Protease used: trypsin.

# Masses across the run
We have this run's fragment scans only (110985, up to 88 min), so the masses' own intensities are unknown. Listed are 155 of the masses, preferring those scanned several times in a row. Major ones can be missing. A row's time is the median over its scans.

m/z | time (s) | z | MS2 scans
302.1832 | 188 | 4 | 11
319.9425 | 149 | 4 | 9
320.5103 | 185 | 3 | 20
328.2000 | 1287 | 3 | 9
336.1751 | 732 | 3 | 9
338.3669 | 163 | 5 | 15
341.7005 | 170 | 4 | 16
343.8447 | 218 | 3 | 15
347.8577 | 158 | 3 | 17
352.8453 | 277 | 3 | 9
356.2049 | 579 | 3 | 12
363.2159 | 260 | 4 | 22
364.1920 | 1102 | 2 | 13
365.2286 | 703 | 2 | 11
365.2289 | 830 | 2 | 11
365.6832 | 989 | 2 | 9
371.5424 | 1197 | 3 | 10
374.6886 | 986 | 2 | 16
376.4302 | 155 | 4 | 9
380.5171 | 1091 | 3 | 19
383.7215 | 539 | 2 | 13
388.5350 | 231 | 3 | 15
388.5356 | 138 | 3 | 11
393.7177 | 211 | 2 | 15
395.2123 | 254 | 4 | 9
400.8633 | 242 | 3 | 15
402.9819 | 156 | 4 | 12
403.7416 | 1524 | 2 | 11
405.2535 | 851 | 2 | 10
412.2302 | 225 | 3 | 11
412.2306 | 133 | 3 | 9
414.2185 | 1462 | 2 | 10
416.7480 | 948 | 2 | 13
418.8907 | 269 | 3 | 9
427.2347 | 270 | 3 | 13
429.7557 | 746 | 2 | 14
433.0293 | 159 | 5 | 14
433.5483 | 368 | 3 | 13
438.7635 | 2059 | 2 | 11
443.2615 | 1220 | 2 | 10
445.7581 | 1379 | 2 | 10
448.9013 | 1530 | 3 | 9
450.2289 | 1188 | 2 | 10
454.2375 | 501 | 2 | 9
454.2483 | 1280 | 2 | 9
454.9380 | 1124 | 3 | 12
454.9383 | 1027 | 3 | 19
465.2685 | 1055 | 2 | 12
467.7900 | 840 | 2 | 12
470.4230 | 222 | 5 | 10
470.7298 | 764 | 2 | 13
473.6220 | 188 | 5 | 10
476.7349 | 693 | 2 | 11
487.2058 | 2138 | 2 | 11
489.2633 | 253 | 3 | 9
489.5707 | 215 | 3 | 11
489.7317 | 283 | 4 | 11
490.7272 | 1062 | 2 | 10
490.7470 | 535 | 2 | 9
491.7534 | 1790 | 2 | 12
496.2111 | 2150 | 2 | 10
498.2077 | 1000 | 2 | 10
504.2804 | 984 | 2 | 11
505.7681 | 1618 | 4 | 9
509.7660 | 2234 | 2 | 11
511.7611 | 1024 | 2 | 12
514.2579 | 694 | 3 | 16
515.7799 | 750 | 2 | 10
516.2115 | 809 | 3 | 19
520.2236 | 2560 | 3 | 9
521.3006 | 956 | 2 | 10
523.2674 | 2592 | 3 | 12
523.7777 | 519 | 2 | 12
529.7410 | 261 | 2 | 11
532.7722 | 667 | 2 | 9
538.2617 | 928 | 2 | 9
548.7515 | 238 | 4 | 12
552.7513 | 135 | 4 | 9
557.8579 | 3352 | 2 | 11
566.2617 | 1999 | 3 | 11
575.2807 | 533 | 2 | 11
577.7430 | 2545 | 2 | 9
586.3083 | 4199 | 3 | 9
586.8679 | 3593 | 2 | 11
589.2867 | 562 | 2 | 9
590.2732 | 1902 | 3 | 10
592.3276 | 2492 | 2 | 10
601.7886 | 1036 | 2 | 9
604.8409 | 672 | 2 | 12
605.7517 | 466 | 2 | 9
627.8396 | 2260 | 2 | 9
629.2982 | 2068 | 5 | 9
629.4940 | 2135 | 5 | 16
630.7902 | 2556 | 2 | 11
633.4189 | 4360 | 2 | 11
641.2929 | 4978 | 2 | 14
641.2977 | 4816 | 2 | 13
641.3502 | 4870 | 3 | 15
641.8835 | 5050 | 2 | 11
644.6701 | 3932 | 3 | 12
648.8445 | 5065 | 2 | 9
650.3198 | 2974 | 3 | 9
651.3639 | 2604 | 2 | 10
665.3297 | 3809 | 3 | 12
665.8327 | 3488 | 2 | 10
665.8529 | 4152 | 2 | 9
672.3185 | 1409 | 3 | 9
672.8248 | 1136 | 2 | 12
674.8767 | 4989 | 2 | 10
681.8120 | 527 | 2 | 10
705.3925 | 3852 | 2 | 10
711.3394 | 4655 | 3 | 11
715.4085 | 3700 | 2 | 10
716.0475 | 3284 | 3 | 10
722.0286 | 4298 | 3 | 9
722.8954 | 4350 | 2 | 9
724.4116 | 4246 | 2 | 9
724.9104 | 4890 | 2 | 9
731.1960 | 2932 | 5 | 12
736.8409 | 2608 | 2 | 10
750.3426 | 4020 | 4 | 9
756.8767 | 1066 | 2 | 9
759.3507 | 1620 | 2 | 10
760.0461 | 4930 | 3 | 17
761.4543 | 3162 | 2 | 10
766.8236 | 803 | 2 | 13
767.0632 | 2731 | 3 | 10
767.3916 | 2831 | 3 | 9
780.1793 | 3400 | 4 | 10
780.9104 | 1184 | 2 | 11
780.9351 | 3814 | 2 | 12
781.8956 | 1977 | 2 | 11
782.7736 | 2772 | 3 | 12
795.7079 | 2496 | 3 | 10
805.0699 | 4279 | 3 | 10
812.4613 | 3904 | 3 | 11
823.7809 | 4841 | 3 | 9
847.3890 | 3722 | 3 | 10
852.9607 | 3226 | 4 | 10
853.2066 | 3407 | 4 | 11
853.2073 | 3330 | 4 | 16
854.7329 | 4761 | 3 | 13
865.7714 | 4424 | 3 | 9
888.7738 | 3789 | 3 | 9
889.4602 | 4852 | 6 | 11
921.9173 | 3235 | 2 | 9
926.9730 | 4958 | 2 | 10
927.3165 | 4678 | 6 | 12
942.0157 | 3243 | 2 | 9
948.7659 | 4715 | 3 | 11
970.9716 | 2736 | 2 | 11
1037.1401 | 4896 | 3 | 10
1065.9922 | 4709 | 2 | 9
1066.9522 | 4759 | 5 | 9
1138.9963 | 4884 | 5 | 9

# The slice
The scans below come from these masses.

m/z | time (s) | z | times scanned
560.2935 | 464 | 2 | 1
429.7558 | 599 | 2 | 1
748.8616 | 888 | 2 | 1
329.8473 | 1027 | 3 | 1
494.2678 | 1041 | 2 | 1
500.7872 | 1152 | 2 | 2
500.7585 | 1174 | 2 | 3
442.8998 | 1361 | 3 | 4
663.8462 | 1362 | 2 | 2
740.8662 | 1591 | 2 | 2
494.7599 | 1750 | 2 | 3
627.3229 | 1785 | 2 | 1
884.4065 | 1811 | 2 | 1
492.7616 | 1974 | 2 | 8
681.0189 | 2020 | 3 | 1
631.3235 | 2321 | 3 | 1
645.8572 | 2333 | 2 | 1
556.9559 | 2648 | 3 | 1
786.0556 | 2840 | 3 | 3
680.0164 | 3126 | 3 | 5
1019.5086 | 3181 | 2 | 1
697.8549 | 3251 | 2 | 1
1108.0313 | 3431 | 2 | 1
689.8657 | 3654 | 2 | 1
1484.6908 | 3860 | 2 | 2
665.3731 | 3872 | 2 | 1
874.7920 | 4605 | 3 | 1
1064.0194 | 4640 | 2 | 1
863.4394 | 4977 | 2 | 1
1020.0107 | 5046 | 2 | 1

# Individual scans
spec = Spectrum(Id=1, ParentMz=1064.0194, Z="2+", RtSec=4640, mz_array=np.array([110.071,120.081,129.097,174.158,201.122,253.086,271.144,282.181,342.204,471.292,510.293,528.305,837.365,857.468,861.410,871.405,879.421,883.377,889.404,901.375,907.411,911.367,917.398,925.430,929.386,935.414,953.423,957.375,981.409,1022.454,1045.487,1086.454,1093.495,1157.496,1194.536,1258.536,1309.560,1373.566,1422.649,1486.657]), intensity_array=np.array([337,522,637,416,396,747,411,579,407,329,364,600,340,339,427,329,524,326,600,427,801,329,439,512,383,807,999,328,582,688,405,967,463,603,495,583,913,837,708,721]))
Best candidate: VSILDILDTAGQEEYSAM[+15.9949]R (fairly high)
Labelled peaks:
* 282.181 = b3-H2O
* 342.204 = int. ILD
* 510.293 = b5-H2O
* 528.305 = b5
* 901.375 = y7
* 1022.454 = y9-CH4SO
* 1086.454 = y9
* 1093.495 = y10-CH4SO
* 1157.496 = y10
* 1194.536 = y11-CH4SO
* 1258.536 = y11
* 1373.566 = y12
* 1422.649 = y13-CH4SO
* 1486.657 = y13

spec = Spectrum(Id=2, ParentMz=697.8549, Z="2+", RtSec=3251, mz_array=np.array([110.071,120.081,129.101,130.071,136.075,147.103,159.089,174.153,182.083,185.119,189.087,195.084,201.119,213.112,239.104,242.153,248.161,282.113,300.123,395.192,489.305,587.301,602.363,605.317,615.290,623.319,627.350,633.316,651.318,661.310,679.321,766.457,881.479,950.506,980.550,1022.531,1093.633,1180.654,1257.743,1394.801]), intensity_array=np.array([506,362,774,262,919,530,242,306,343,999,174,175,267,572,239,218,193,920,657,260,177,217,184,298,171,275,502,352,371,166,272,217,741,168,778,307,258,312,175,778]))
Best candidate: SEGGLSFWIVNGK picked at isotope +1 (low); or RRDPGPQSNGPGR picked at isotope +1 (very low)
Labelled peaks (top candidate):
* 120.081 = immonium F
* 129.101 = y1-H2O
* 159.089 = immonium W
* 189.087 = a2
* 950.506 = y8

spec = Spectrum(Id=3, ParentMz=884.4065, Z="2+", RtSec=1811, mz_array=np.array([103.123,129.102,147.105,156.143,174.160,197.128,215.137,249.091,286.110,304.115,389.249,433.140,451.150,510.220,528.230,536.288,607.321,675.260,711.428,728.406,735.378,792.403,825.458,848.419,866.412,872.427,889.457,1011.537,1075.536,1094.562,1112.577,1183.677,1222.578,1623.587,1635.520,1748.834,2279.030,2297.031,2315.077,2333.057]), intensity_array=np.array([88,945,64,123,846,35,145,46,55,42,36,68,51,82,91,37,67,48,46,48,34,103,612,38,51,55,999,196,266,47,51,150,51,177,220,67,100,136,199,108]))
Best candidate: EISDTM[+15.9949]WPGQAM[+15.9949]TLR (high)
Labelled peaks:
* 215.137 = a2
* 304.115 = int. SDT
* 389.249 = y3
* 451.150 = int. SDTM[+15.9949]
* 528.230 = b5-H2O
* 536.288 = y4
* 607.321 = y5
* 675.260 = b6-H2O
* 728.406 = y7-CH4SO
* 735.378 = y6
* 792.403 = y7
* 825.458 = y8-CH4SO
* 872.427 = y8-NH3
* 889.457 = y8
* 1011.537 = y9-CH4SO
* 1075.536 = y9
* 1222.578 = y10

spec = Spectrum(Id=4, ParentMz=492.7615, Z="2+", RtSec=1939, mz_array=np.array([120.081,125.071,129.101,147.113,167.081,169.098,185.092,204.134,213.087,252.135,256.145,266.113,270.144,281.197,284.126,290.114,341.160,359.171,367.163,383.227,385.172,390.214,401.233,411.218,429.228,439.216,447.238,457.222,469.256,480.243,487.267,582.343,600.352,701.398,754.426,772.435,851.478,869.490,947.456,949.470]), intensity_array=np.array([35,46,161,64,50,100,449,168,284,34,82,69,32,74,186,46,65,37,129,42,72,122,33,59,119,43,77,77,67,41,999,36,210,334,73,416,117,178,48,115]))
Best candidate: DPATLPWGK (high)
Labelled peaks:
* 129.101 = y1-H2O
* 147.113 = y1
* 169.098 = int. PA
* 185.092 = a2
* 204.134 = y2
* 213.087 = b2
* 252.135 = int. PAT-H2O
* 266.113 = b3-H2O
* 270.144 = int. PAT
* 284.126 = b3
* 341.160 = int. PWG
* 367.163 = b4-H2O
* 383.227 = int. PATL
* 385.172 = b4
* 390.214 = y3
* 469.256 = y4-H2O
* 480.243 = b5-H2O
* 487.267 = y4
* 600.352 = y5
* 701.398 = y6
* 754.426 = y7-H2O
* 772.435 = y7
* 851.478 = y8-H2O
* 869.490 = y8

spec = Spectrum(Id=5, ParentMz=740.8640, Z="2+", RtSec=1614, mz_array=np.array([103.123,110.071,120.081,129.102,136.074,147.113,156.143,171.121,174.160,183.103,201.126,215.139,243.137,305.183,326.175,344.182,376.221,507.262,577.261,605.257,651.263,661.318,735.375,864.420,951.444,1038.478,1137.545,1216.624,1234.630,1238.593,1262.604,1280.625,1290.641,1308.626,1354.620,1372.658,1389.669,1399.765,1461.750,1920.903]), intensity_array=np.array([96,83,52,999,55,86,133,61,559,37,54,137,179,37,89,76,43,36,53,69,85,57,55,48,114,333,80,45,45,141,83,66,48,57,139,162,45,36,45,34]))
Best candidate: IETVSSEDLMASAK (high)
Labelled peaks:
* 129.102 = y1-H2O
* 147.113 = y1
* 201.126 = y2-NH3
* 215.139 = a2
* 243.137 = b2
* 305.183 = y3
* 326.175 = b3-H2O
* 344.182 = b3
* 376.221 = y4
* 507.262 = y5
* 735.375 = y7
* 864.420 = y8
* 951.444 = y9
* 1038.478 = y10
* 1137.545 = y11
* 1238.593 = y12

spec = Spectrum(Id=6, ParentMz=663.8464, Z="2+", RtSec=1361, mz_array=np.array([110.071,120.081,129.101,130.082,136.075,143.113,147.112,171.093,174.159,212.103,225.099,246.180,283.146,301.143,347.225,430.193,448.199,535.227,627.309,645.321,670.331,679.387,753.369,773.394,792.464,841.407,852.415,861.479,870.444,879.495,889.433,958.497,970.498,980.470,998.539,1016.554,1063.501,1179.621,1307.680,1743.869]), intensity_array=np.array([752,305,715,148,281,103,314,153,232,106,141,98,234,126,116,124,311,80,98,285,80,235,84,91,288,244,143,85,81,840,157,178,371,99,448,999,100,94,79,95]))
Best candidate: FYHSLGFQTVK (high)
Labelled peaks:
* 110.071 = immonium H
* 120.081 = immonium F
* 129.101 = y1-H2O
* 136.075 = immonium Y
* 147.112 = y1
* 225.099 = int. HS
* 246.180 = y2
* 283.146 = a2
* 347.225 = y3
* 430.193 = b3-H2O
* 448.199 = b3
* 535.227 = b4
* 679.387 = y6
* 792.464 = y7
* 852.415 = b7
* 861.479 = y8-H2O
* 879.495 = y8
* 980.470 = b8
* 998.539 = y9-H2O
* 1016.554 = y9
* 1063.501 = b9-H2O
* 1179.621 = y10

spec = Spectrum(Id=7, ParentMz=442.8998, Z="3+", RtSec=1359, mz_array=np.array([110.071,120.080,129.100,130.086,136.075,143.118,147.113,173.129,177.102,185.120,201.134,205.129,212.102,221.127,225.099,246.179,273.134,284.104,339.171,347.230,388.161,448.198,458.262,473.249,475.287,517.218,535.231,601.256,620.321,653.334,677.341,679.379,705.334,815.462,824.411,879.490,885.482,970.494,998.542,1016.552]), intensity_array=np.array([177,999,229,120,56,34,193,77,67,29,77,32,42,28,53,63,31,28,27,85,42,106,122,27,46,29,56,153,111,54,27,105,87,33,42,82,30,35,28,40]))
The same neutral mass as scan 6, in a different charge state and at about the same time. The peaks in common include that scan's b3, b4, y1, y2, y3, y6, y8 and y9.
Best candidate: FYHSLGFQTVK (high)
Labelled peaks:
* 110.071 = immonium H
* 120.080 = immonium F
* 130.086 = y1-NH3
* 136.075 = immonium Y
* 147.113 = y1
* 225.099 = int. HS
* 246.179 = y2
* 347.230 = y3
* 388.161 = int. YHS
* 448.198 = b3
* 458.262 = y4-NH3
* 475.287 = y4
* 517.218 = b4-H2O
* 535.231 = b4
* 677.341 = a6
* 679.379 = y6
* 705.334 = b6
* 879.490 = y8
* 998.542 = y9-H2O
* 1016.552 = y9

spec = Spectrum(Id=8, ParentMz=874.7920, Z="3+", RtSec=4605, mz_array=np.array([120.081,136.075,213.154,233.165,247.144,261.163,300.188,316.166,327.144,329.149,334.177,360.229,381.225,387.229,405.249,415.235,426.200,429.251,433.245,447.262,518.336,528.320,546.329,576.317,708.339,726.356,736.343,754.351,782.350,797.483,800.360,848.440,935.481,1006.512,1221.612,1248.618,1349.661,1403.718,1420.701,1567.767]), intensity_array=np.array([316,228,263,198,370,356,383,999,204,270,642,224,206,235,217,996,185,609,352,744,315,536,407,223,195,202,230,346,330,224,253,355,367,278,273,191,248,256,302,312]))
Best candidate: QNTVIADVLVFATNQASPYHIYR picked at isotope +2 (fairly high)
Labelled peaks:
* 120.081 = immonium F
* 136.075 = immonium Y
* 316.166 = a3
* 360.229 = int. LVF
* 426.200 = b4-NH3
* 848.440 = y6
* 935.481 = y7
* 1006.512 = y8
* 1248.618 = y10
* 1349.661 = y11
* 1420.701 = y12
* 1567.767 = y13

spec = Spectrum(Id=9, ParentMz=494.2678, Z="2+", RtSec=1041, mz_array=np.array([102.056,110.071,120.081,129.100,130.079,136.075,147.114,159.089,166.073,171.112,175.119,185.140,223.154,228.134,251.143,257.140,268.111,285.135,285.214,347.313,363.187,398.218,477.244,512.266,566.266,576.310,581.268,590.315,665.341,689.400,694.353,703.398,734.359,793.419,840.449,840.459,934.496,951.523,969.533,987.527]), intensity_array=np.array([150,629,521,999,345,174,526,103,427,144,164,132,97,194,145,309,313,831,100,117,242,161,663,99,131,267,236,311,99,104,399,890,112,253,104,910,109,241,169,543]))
Best candidate: FHLNLSEK (high)
Labelled peaks:
* 102.056 = immonium E
* 110.071 = immonium H
* 120.081 = immonium F
* 147.114 = y1
* 228.134 = int. LN
* 257.140 = a2
* 285.135 = b2
* 363.187 = y3
* 398.218 = b3
* 512.266 = b4
* 590.315 = y5
* 703.398 = y6
* 840.459 = y7
* 987.527 = precursor

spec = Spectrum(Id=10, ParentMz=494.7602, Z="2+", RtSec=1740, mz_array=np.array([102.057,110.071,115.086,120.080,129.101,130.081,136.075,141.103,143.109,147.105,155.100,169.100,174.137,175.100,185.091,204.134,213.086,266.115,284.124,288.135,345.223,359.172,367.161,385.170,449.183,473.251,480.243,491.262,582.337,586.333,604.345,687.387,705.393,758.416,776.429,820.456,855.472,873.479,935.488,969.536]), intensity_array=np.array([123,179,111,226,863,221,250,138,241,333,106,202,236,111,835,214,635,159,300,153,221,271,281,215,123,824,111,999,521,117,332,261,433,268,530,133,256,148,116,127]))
Against scan 4, this peptide measures about 4.00 Da heavier. Shared peaks include that scan's b2, b3, b4 and y2. Moved by the same mass: scan 4's y4 to 491.262, y5 to 604.345, y6 to 705.393, y7 to 776.429, y8 to 873.479.
Best candidate: DPATLPW[+3.9949]GK (fairly high)
Labelled peaks:
* 129.101 = y1-H2O
* 185.091 = a2
* 204.134 = y2
* 213.086 = b2
* 266.115 = b3-H2O
* 284.124 = b3
* 288.135 = int. PW[+3.9949]
* 367.161 = b4-H2O
* 385.170 = b4
* 473.251 = y4-H2O
* 480.243 = b5-H2O
* 491.262 = y4
* 604.345 = y5
* 687.387 = y6-H2O
* 705.393 = y6
* 758.416 = y7-H2O
* 776.429 = y7
* 855.472 = y8-H2O
* 873.479 = y8

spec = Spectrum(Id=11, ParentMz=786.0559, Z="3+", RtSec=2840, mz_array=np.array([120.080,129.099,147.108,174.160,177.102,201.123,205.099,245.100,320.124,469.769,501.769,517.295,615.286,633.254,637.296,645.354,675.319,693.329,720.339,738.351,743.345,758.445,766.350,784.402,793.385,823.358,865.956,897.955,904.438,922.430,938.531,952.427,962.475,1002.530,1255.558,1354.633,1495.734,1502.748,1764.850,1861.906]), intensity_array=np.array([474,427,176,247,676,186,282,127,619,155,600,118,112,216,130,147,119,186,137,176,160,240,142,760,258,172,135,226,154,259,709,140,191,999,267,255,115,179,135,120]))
Best candidate: GFDIEGVEGHDVVPM[+15.9949]LQEQIK (fairly high)
Labelled peaks:
* 120.080 = immonium F
* 177.102 = a2
* 205.099 = b2
* 320.124 = b3
* 469.769 = y8-CH4SO^2
* 501.769 = y8^2
* 517.295 = y4
* 645.354 = y5
* 758.445 = y6
* 865.956 = y16-CH4SO^2
* 897.955 = y16^2
* 938.531 = y8-CH4SO
* 962.475 = y17^2
* 1002.530 = y8
* 1255.558 = b12
* 1354.633 = b13

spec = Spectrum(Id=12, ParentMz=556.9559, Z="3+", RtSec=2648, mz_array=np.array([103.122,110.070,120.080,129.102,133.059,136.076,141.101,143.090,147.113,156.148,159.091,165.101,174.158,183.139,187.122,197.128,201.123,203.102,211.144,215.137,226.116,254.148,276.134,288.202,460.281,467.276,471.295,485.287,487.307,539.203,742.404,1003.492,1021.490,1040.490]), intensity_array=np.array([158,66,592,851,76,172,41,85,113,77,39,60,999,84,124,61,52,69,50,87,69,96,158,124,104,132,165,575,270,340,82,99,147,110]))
Best candidate: unidentified

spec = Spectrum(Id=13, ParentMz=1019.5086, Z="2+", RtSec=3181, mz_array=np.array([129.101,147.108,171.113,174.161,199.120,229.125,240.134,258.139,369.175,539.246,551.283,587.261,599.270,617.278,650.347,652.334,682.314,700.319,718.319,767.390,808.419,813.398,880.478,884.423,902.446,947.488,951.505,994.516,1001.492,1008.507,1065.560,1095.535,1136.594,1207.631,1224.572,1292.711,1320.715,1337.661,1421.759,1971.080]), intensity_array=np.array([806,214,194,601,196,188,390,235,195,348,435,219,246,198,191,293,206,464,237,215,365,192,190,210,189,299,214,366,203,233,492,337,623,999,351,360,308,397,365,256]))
Best candidate: PTSTTETIAAASVSAVFEQK (fairly high)
Labelled peaks:
* 129.101 = y1-H2O
* 171.113 = a2
* 369.175 = b4-H2O
* 551.283 = y4
* 599.270 = b6-H2O
* 617.278 = b6
* 650.347 = y5
* 700.319 = b7-H2O
* 718.319 = b7
* 767.390 = y15-NH3^2
* 808.419 = y7
* 813.398 = b8-H2O
* 902.446 = b9
* 994.516 = y9
* 1065.560 = y10
* 1136.594 = y11
* 1207.631 = y12
* 1320.715 = y13
* 1421.759 = y14

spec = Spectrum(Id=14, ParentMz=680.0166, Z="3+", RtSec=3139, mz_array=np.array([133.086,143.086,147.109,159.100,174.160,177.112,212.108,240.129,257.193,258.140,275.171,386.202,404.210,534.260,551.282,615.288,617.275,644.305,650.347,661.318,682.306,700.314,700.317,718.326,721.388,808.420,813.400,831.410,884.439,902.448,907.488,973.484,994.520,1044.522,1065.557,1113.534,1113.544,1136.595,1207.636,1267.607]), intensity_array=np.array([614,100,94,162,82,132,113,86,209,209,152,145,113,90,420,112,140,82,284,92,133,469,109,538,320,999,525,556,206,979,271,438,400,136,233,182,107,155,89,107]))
The same neutral mass as scan 13, in a different charge state. The peaks in common include that scan's b9, y4, y5, y7, y9, y10, y11 and y12.
Best candidate: PTSTTETIAAASVSAVFEQK (high)
Labelled peaks:
* 275.171 = y2
* 386.202 = y3-H2O
* 404.210 = y3
* 534.260 = y4-NH3
* 551.282 = y4
* 617.275 = b6
* 650.347 = y5
* 700.314 = b7-H2O
* 718.326 = b7
* 721.388 = y6
* 808.420 = y7
* 813.400 = b8-H2O
* 831.410 = b8
* 884.439 = b9-H2O
* 902.448 = b9
* 907.488 = y8
* 973.484 = b10
* 994.520 = y9
* 1044.522 = b11
* 1065.557 = y10
* 1113.544 = b12-H2O
* 1136.595 = y11
* 1207.636 = y12

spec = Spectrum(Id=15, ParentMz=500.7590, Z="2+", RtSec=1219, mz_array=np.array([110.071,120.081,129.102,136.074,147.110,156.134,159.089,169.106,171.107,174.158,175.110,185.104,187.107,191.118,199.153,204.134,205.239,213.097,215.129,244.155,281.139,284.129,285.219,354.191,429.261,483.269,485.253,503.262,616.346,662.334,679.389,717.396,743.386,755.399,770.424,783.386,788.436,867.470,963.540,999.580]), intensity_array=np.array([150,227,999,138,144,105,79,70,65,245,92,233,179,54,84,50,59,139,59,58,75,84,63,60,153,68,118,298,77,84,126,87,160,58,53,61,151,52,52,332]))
Relative to scan 4, the neutral mass is about 16.00 Da heavier. The peaks in common include that scan's b3 and y2. Moved by the same mass: that scan's y4 to 503.262, y5 to 616.346, y6 to 717.396, y7 to 788.436.
Best candidate: DPATLP[+15.9949]WGK (low); or DPATLPW[+15.9949]GK (very low)
Labelled peaks (top candidate):
* 129.102 = y1-H2O
* 159.089 = immonium W
* 187.107 = y2-NH3
* 204.134 = y2
* 284.129 = b3
* 485.253 = y4-H2O
* 503.262 = y4
* 616.346 = y5
* 717.396 = y6
* 770.424 = y7-H2O
* 788.436 = y7
* 867.470 = y8-H2O

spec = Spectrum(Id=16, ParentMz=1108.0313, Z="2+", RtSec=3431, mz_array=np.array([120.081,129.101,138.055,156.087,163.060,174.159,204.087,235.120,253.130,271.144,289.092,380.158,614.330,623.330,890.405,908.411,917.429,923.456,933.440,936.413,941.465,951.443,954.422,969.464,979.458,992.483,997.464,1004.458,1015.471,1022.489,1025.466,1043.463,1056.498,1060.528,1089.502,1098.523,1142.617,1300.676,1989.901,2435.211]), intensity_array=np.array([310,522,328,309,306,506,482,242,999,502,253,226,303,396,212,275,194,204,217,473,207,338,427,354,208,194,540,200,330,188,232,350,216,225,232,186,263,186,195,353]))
Best candidate: FSYETEGTSASGATVIFTLPH (low)
Labelled peaks:
* 120.081 = immonium F
* 235.120 = y2-H2O
* 253.130 = y2
* 380.158 = b3-H2O
* 614.330 = y5
* 1142.617 = y11
* 1300.676 = y13

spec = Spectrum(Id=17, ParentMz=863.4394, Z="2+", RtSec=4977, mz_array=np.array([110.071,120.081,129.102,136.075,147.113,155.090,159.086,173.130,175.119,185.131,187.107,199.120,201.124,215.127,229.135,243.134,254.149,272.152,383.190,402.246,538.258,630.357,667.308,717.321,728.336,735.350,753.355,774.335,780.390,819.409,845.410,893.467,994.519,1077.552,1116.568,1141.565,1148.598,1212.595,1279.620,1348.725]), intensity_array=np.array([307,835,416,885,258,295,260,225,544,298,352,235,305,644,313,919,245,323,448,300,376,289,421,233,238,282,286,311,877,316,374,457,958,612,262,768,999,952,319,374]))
Best candidate: IEASLAM[+15.9949]TILETFDR (high)
Labelled peaks:
* 120.081 = immonium F
* 173.130 = int. SL-CO
* 175.119 = y1
* 201.124 = int. SL
* 243.134 = b2
* 383.190 = b4-H2O
* 538.258 = y4
* 667.308 = y5
* 780.390 = y6
* 893.467 = y7
* 994.519 = y8
* 1077.552 = y9-CH4SO
* 1141.565 = y9
* 1148.598 = y10-CH4SO
* 1212.595 = y10

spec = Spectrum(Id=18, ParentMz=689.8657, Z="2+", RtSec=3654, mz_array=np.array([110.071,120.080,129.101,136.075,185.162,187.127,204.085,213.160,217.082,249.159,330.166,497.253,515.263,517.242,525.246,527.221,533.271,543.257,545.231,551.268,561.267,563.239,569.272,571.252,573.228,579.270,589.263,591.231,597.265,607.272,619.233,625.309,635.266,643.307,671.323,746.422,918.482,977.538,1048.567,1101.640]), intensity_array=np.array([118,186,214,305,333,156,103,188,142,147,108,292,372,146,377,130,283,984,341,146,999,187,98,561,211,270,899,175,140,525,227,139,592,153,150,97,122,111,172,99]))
Best candidate: TDIANDIELFVK picked at isotope +1 (low)
Labelled peaks:
* 120.080 = immonium F
* 129.101 = y1-H2O
* 217.082 = b2
* 330.166 = b3
* 977.538 = y8
* 1048.567 = y9

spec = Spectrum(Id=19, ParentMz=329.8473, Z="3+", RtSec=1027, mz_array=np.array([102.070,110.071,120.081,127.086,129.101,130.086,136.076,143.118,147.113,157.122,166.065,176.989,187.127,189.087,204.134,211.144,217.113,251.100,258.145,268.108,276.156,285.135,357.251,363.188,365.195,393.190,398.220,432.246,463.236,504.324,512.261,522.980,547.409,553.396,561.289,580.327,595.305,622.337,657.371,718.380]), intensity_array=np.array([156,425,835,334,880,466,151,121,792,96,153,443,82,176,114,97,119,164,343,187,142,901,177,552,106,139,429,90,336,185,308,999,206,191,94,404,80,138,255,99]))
The same neutral mass as scan 9, in a different charge state and at about the same time. Shared peaks include scan 9's b2, b3, b4, y1 and y3.
Best candidate: FHLNLSEK (high)
Labelled peaks:
* 110.071 = immonium H
* 120.081 = immonium F
* 129.101 = y1-H2O
* 130.086 = y1-NH3
* 147.113 = y1
* 258.145 = y2-H2O
* 276.156 = y2
* 285.135 = b2
* 363.188 = y3
* 365.195 = int. HLN
* 398.220 = b3
* 512.261 = b4

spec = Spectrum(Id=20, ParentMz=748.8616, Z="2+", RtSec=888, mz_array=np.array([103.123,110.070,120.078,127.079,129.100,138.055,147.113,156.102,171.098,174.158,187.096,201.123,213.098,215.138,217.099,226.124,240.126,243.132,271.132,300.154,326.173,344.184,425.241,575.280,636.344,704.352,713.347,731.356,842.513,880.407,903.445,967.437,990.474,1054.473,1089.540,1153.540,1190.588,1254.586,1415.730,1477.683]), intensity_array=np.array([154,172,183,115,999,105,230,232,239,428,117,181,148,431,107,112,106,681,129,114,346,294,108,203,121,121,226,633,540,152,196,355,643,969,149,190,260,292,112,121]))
Against scan 5, this peptide measures about 16.00 Da heavier. The peaks in common include that scan's b2, b3 and y1. Moved by the same mass: that scan's y8 to 880.407, y9 to 967.437, y10 to 1054.473, y11 to 1153.540, y12 to 1254.586.
Best candidate: IETVSSEDLM[+15.9949]ASAK (high)
Labelled peaks:
* 129.100 = y1-H2O
* 147.113 = y1
* 201.123 = y2-NH3
* 215.138 = a2
* 243.132 = b2
* 326.173 = b3-H2O
* 344.184 = b3
* 425.241 = b4-H2O
* 636.344 = y6
* 880.407 = y8
* 903.445 = y9-CH4SO
* 967.437 = y9
* 990.474 = y10-CH4SO
* 1054.473 = y10
* 1089.540 = y11-CH4SO
* 1153.540 = y11
* 1190.588 = y12-CH4SO
* 1254.586 = y12

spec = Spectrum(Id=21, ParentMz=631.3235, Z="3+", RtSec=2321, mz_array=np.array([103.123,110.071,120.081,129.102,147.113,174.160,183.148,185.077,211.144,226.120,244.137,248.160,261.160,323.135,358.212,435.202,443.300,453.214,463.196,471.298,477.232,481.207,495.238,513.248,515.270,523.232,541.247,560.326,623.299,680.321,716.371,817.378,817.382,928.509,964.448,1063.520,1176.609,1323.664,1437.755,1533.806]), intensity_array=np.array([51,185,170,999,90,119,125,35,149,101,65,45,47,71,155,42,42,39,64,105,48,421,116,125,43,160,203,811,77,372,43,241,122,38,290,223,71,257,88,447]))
Best candidate: DDKPLFLVFHGGSGSSTK (high)
Labelled peaks:
* 110.071 = immonium H
* 120.081 = immonium F
* 129.102 = y1-H2O
* 147.113 = y1
* 248.160 = y2
* 358.212 = int. PLF
* 471.298 = int. PLFL
* 623.299 = y7
* 680.321 = y8
* 817.378 = y9
* 928.509 = b8
* 964.448 = y10
* 1063.520 = y11
* 1176.609 = y12
* 1323.664 = y13
* 1533.806 = y15

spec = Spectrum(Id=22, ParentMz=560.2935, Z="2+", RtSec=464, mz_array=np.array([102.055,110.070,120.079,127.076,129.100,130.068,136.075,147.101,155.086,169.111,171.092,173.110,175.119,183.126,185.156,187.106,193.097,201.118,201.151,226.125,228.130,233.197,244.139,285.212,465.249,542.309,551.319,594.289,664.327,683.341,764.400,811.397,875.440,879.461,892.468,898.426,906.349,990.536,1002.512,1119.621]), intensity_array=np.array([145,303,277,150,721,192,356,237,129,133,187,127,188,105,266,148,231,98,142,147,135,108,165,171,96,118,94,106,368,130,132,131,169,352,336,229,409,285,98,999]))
Best candidate: VQQAVEFGNK (fairly high)
Labelled peaks:
* 102.055 = immonium E
* 120.079 = immonium F
* 228.130 = b2
* 465.249 = y4
* 594.289 = y5
* 764.400 = y7
* 875.440 = y8-NH3
* 892.468 = y8
* 1002.512 = y9-H2O

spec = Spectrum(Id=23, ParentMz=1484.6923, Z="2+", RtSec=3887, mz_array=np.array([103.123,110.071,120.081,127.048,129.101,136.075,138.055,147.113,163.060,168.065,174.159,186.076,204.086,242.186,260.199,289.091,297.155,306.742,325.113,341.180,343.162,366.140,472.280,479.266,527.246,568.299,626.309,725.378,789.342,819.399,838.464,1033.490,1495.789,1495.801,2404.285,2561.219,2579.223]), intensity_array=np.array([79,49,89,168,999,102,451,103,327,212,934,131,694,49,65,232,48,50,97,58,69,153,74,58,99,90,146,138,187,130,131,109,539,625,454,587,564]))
Best candidate: not identified

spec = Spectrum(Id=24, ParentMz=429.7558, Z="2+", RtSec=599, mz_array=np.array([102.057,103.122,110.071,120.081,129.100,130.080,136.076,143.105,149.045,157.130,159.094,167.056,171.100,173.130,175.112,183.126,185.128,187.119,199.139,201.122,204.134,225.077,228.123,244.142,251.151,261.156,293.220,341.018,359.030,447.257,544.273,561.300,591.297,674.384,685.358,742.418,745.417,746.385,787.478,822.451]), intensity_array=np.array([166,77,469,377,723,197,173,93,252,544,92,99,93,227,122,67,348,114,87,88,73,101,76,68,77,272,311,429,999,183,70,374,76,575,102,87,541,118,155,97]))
Best candidate: LALNSVGGK (high)
Labelled peaks:
* 185.128 = b2
* 204.134 = y2
* 261.156 = y3
* 447.257 = y5
* 544.273 = y6-NH3
* 561.300 = y6
* 674.384 = y7
* 745.417 = y8

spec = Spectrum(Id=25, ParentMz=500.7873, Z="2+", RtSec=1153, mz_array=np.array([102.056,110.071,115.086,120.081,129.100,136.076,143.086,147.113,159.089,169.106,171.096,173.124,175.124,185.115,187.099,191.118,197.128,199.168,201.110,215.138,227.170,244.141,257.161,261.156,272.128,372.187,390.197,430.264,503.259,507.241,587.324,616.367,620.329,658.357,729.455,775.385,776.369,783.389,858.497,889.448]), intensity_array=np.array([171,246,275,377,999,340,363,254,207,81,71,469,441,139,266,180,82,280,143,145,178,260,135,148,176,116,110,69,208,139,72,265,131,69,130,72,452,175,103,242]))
Best candidate: AAEILLENK (high)
Labelled peaks:
* 102.056 = immonium E
* 115.086 = a2
* 147.113 = y1
* 261.156 = y2
* 272.128 = b3
* 372.187 = y3-H2O
* 390.197 = y3
* 616.367 = y5
* 729.455 = y6
* 858.497 = y7

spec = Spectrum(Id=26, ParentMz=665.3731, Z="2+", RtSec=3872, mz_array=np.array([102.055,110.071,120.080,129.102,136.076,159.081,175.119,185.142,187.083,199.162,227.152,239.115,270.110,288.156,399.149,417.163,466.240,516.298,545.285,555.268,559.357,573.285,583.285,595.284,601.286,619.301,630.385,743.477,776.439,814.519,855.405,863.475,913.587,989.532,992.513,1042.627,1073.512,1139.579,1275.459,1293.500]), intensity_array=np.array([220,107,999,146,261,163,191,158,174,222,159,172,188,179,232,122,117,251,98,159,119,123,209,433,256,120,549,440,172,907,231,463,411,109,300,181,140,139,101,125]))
Best candidate: DATEVALATLGLR (high)
Labelled peaks:
* 102.055 = immonium E
* 175.119 = y1
* 270.110 = b3-H2O
* 399.149 = b4-H2O
* 417.163 = b4
* 559.357 = y5
* 743.477 = y7
* 814.519 = y8
* 913.587 = y9
* 1042.627 = y10
Likely co-fragmented peptide: THNLEPYFESFINNLR (3+, m/z 665.33): b2 239.115, b4 466.240, b5 595.284, y6 776.439, b7 855.405, y7 863.475, y8 992.513, y9 1139.579

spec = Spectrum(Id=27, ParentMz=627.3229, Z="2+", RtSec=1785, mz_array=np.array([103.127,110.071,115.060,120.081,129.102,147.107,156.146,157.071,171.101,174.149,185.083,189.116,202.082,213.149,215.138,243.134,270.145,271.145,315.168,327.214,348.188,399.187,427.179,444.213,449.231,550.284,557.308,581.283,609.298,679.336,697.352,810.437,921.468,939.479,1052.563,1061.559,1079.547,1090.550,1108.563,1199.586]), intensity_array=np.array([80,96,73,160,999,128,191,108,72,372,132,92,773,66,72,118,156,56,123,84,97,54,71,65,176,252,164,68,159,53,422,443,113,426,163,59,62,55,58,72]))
Best candidate: SNIELFTTNSK (high)
Labelled peaks:
* 120.081 = immonium F
* 129.102 = y1-H2O
* 202.082 = b2
* 215.138 = int. IE-CO
* 243.134 = int. IE
* 315.168 = b3
* 348.188 = y3
* 427.179 = b4-NH3
* 444.213 = b4
* 449.231 = y4
* 550.284 = y5
* 679.336 = y6-H2O
* 697.352 = y6
* 810.437 = y7
* 921.468 = y8-H2O
* 939.479 = y8
* 1052.563 = y9

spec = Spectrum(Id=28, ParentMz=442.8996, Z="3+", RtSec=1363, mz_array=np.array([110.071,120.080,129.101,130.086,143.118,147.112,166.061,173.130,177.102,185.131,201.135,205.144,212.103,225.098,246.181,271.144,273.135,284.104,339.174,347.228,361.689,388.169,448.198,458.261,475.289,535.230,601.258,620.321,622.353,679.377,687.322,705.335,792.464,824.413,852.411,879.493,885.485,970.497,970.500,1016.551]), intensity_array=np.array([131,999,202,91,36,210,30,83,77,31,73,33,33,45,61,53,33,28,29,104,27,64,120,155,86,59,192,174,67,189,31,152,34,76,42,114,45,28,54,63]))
The same precursor as scan 7 and at about the same time. Recurring here: scan 7's b6, y1, y2, y3, y4, y6, y8 and y9.
Best candidate: FYHSLGFQTVK (high)
Labelled peaks:
* 110.071 = immonium H
* 120.080 = immonium F
* 129.101 = y1-H2O
* 130.086 = y1-NH3
* 147.112 = y1
* 225.098 = int. HS
* 246.181 = y2
* 347.228 = y3
* 448.198 = b3
* 458.261 = y4-NH3
* 475.289 = y4
* 535.230 = b4
* 622.353 = y5
* 679.377 = y6
* 687.322 = b6-H2O
* 705.335 = b6
* 792.464 = y7
* 824.413 = a7
* 852.411 = b7
* 879.493 = y8
* 1016.551 = y9

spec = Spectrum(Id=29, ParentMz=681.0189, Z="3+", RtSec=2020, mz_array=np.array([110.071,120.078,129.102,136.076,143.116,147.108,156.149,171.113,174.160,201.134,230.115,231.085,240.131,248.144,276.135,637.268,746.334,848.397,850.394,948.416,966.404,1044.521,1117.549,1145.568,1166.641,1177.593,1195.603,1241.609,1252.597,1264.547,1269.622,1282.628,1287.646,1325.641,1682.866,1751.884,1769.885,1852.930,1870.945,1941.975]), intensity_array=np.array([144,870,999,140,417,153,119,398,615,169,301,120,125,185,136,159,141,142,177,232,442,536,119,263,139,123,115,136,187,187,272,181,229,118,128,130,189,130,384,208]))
Best candidate: VATSSSLLHTPVDLENETK (fairly high)
Labelled peaks:
* 110.071 = immonium H
* 129.102 = y1-H2O
* 143.116 = a2
* 171.113 = b2
* 848.397 = y7
* 1044.521 = y9
* 1145.568 = y10
* 1282.628 = y11
* 1682.866 = y15
* 1751.884 = y16-H2O
* 1769.885 = y16
* 1852.930 = y17-H2O
* 1870.945 = y17
* 1941.975 = y18

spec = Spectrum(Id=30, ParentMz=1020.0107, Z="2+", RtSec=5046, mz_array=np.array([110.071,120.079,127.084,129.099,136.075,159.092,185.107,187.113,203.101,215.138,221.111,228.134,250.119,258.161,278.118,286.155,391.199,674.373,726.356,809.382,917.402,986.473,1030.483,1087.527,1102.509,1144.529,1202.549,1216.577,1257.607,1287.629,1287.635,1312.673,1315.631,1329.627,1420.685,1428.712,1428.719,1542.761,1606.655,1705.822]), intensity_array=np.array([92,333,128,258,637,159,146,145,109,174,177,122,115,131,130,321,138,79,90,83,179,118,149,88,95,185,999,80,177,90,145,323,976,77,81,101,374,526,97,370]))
Best candidate: VWLSFTHDTDILNYLTT (high)
Labelled peaks:
* 110.071 = immonium H
* 120.079 = immonium F
* 136.075 = immonium Y
* 159.092 = immonium W
* 203.101 = y2-H2O
* 215.138 = int. LT
* 221.111 = y2
* 228.134 = int. LN
* 258.161 = a2
* 286.155 = b2
* 391.199 = int. LNY
* 986.473 = b8
* 1087.527 = b9
* 1202.549 = b10
* 1287.629 = y11-H2O
* 1287.635 = a11
* 1315.631 = b11
* 1428.719 = b12
* 1542.761 = b13
* 1705.822 = b14

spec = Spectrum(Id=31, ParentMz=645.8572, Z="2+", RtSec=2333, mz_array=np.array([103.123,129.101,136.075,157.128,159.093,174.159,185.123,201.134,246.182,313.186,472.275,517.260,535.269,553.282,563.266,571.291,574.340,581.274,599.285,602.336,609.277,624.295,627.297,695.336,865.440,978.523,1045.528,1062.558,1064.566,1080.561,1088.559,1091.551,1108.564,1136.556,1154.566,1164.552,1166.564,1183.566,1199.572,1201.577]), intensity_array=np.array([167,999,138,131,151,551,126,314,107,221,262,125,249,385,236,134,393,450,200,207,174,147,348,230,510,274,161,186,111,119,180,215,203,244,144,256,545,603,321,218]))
Best candidate: LAQLGLATDFNK (fairly high)
Labelled peaks:
* 129.101 = y1-H2O
* 313.186 = b3
* 624.295 = y5
* 695.336 = y6
* 865.440 = y8
* 978.523 = y9

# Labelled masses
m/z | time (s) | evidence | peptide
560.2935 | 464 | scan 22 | VQQAVEFGNK
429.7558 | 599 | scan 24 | LALNSVGGK
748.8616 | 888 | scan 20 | IETVSSEDLM[+15.9949]ASAK
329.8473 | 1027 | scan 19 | FHLNLSEK
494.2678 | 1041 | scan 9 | FHLNLSEK
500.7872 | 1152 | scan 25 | AAEILLENK
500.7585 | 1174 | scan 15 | DPATLP[+15.9949]WGK (uncertain)
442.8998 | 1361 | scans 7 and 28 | FYHSLGFQTVK
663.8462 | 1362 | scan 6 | FYHSLGFQTVK
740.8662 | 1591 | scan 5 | IETVSSEDLMASAK
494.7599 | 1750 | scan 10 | DPATLPW[+3.9949]GK
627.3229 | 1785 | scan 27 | SNIELFTTNSK
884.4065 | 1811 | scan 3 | EISDTM[+15.9949]WPGQAM[+15.9949]TLR
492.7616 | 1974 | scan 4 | DPATLPWGK
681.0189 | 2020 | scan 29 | VATSSSLLHTPVDLENETK
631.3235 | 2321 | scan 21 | DDKPLFLVFHGGSGSSTK
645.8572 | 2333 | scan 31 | LAQLGLATDFNK
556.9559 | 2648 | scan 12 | unknown
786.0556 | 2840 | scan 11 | GFDIEGVEGHDVVPM[+15.9949]LQEQIK
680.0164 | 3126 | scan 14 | PTSTTETIAAASVSAVFEQK
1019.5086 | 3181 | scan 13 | PTSTTETIAAASVSAVFEQK
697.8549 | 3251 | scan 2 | SEGGLSFWIVNGK picked at isotope +1 (uncertain)
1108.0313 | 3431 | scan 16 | FSYETEGTSASGATVIFTLPH (uncertain)
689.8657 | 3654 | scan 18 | TDIANDIELFVK picked at isotope +1 (uncertain)
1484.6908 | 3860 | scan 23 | unknown
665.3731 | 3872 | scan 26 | DATEVALATLGLR
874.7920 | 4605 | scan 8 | QNTVIADVLVFATNQASPYHIYR picked at isotope +2
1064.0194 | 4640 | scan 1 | VSILDILDTAGQEEYSAM[+15.9949]R
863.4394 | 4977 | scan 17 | IEASLAM[+15.9949]TILETFDR
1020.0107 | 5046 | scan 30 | VWLSFTHDTDILNYLTT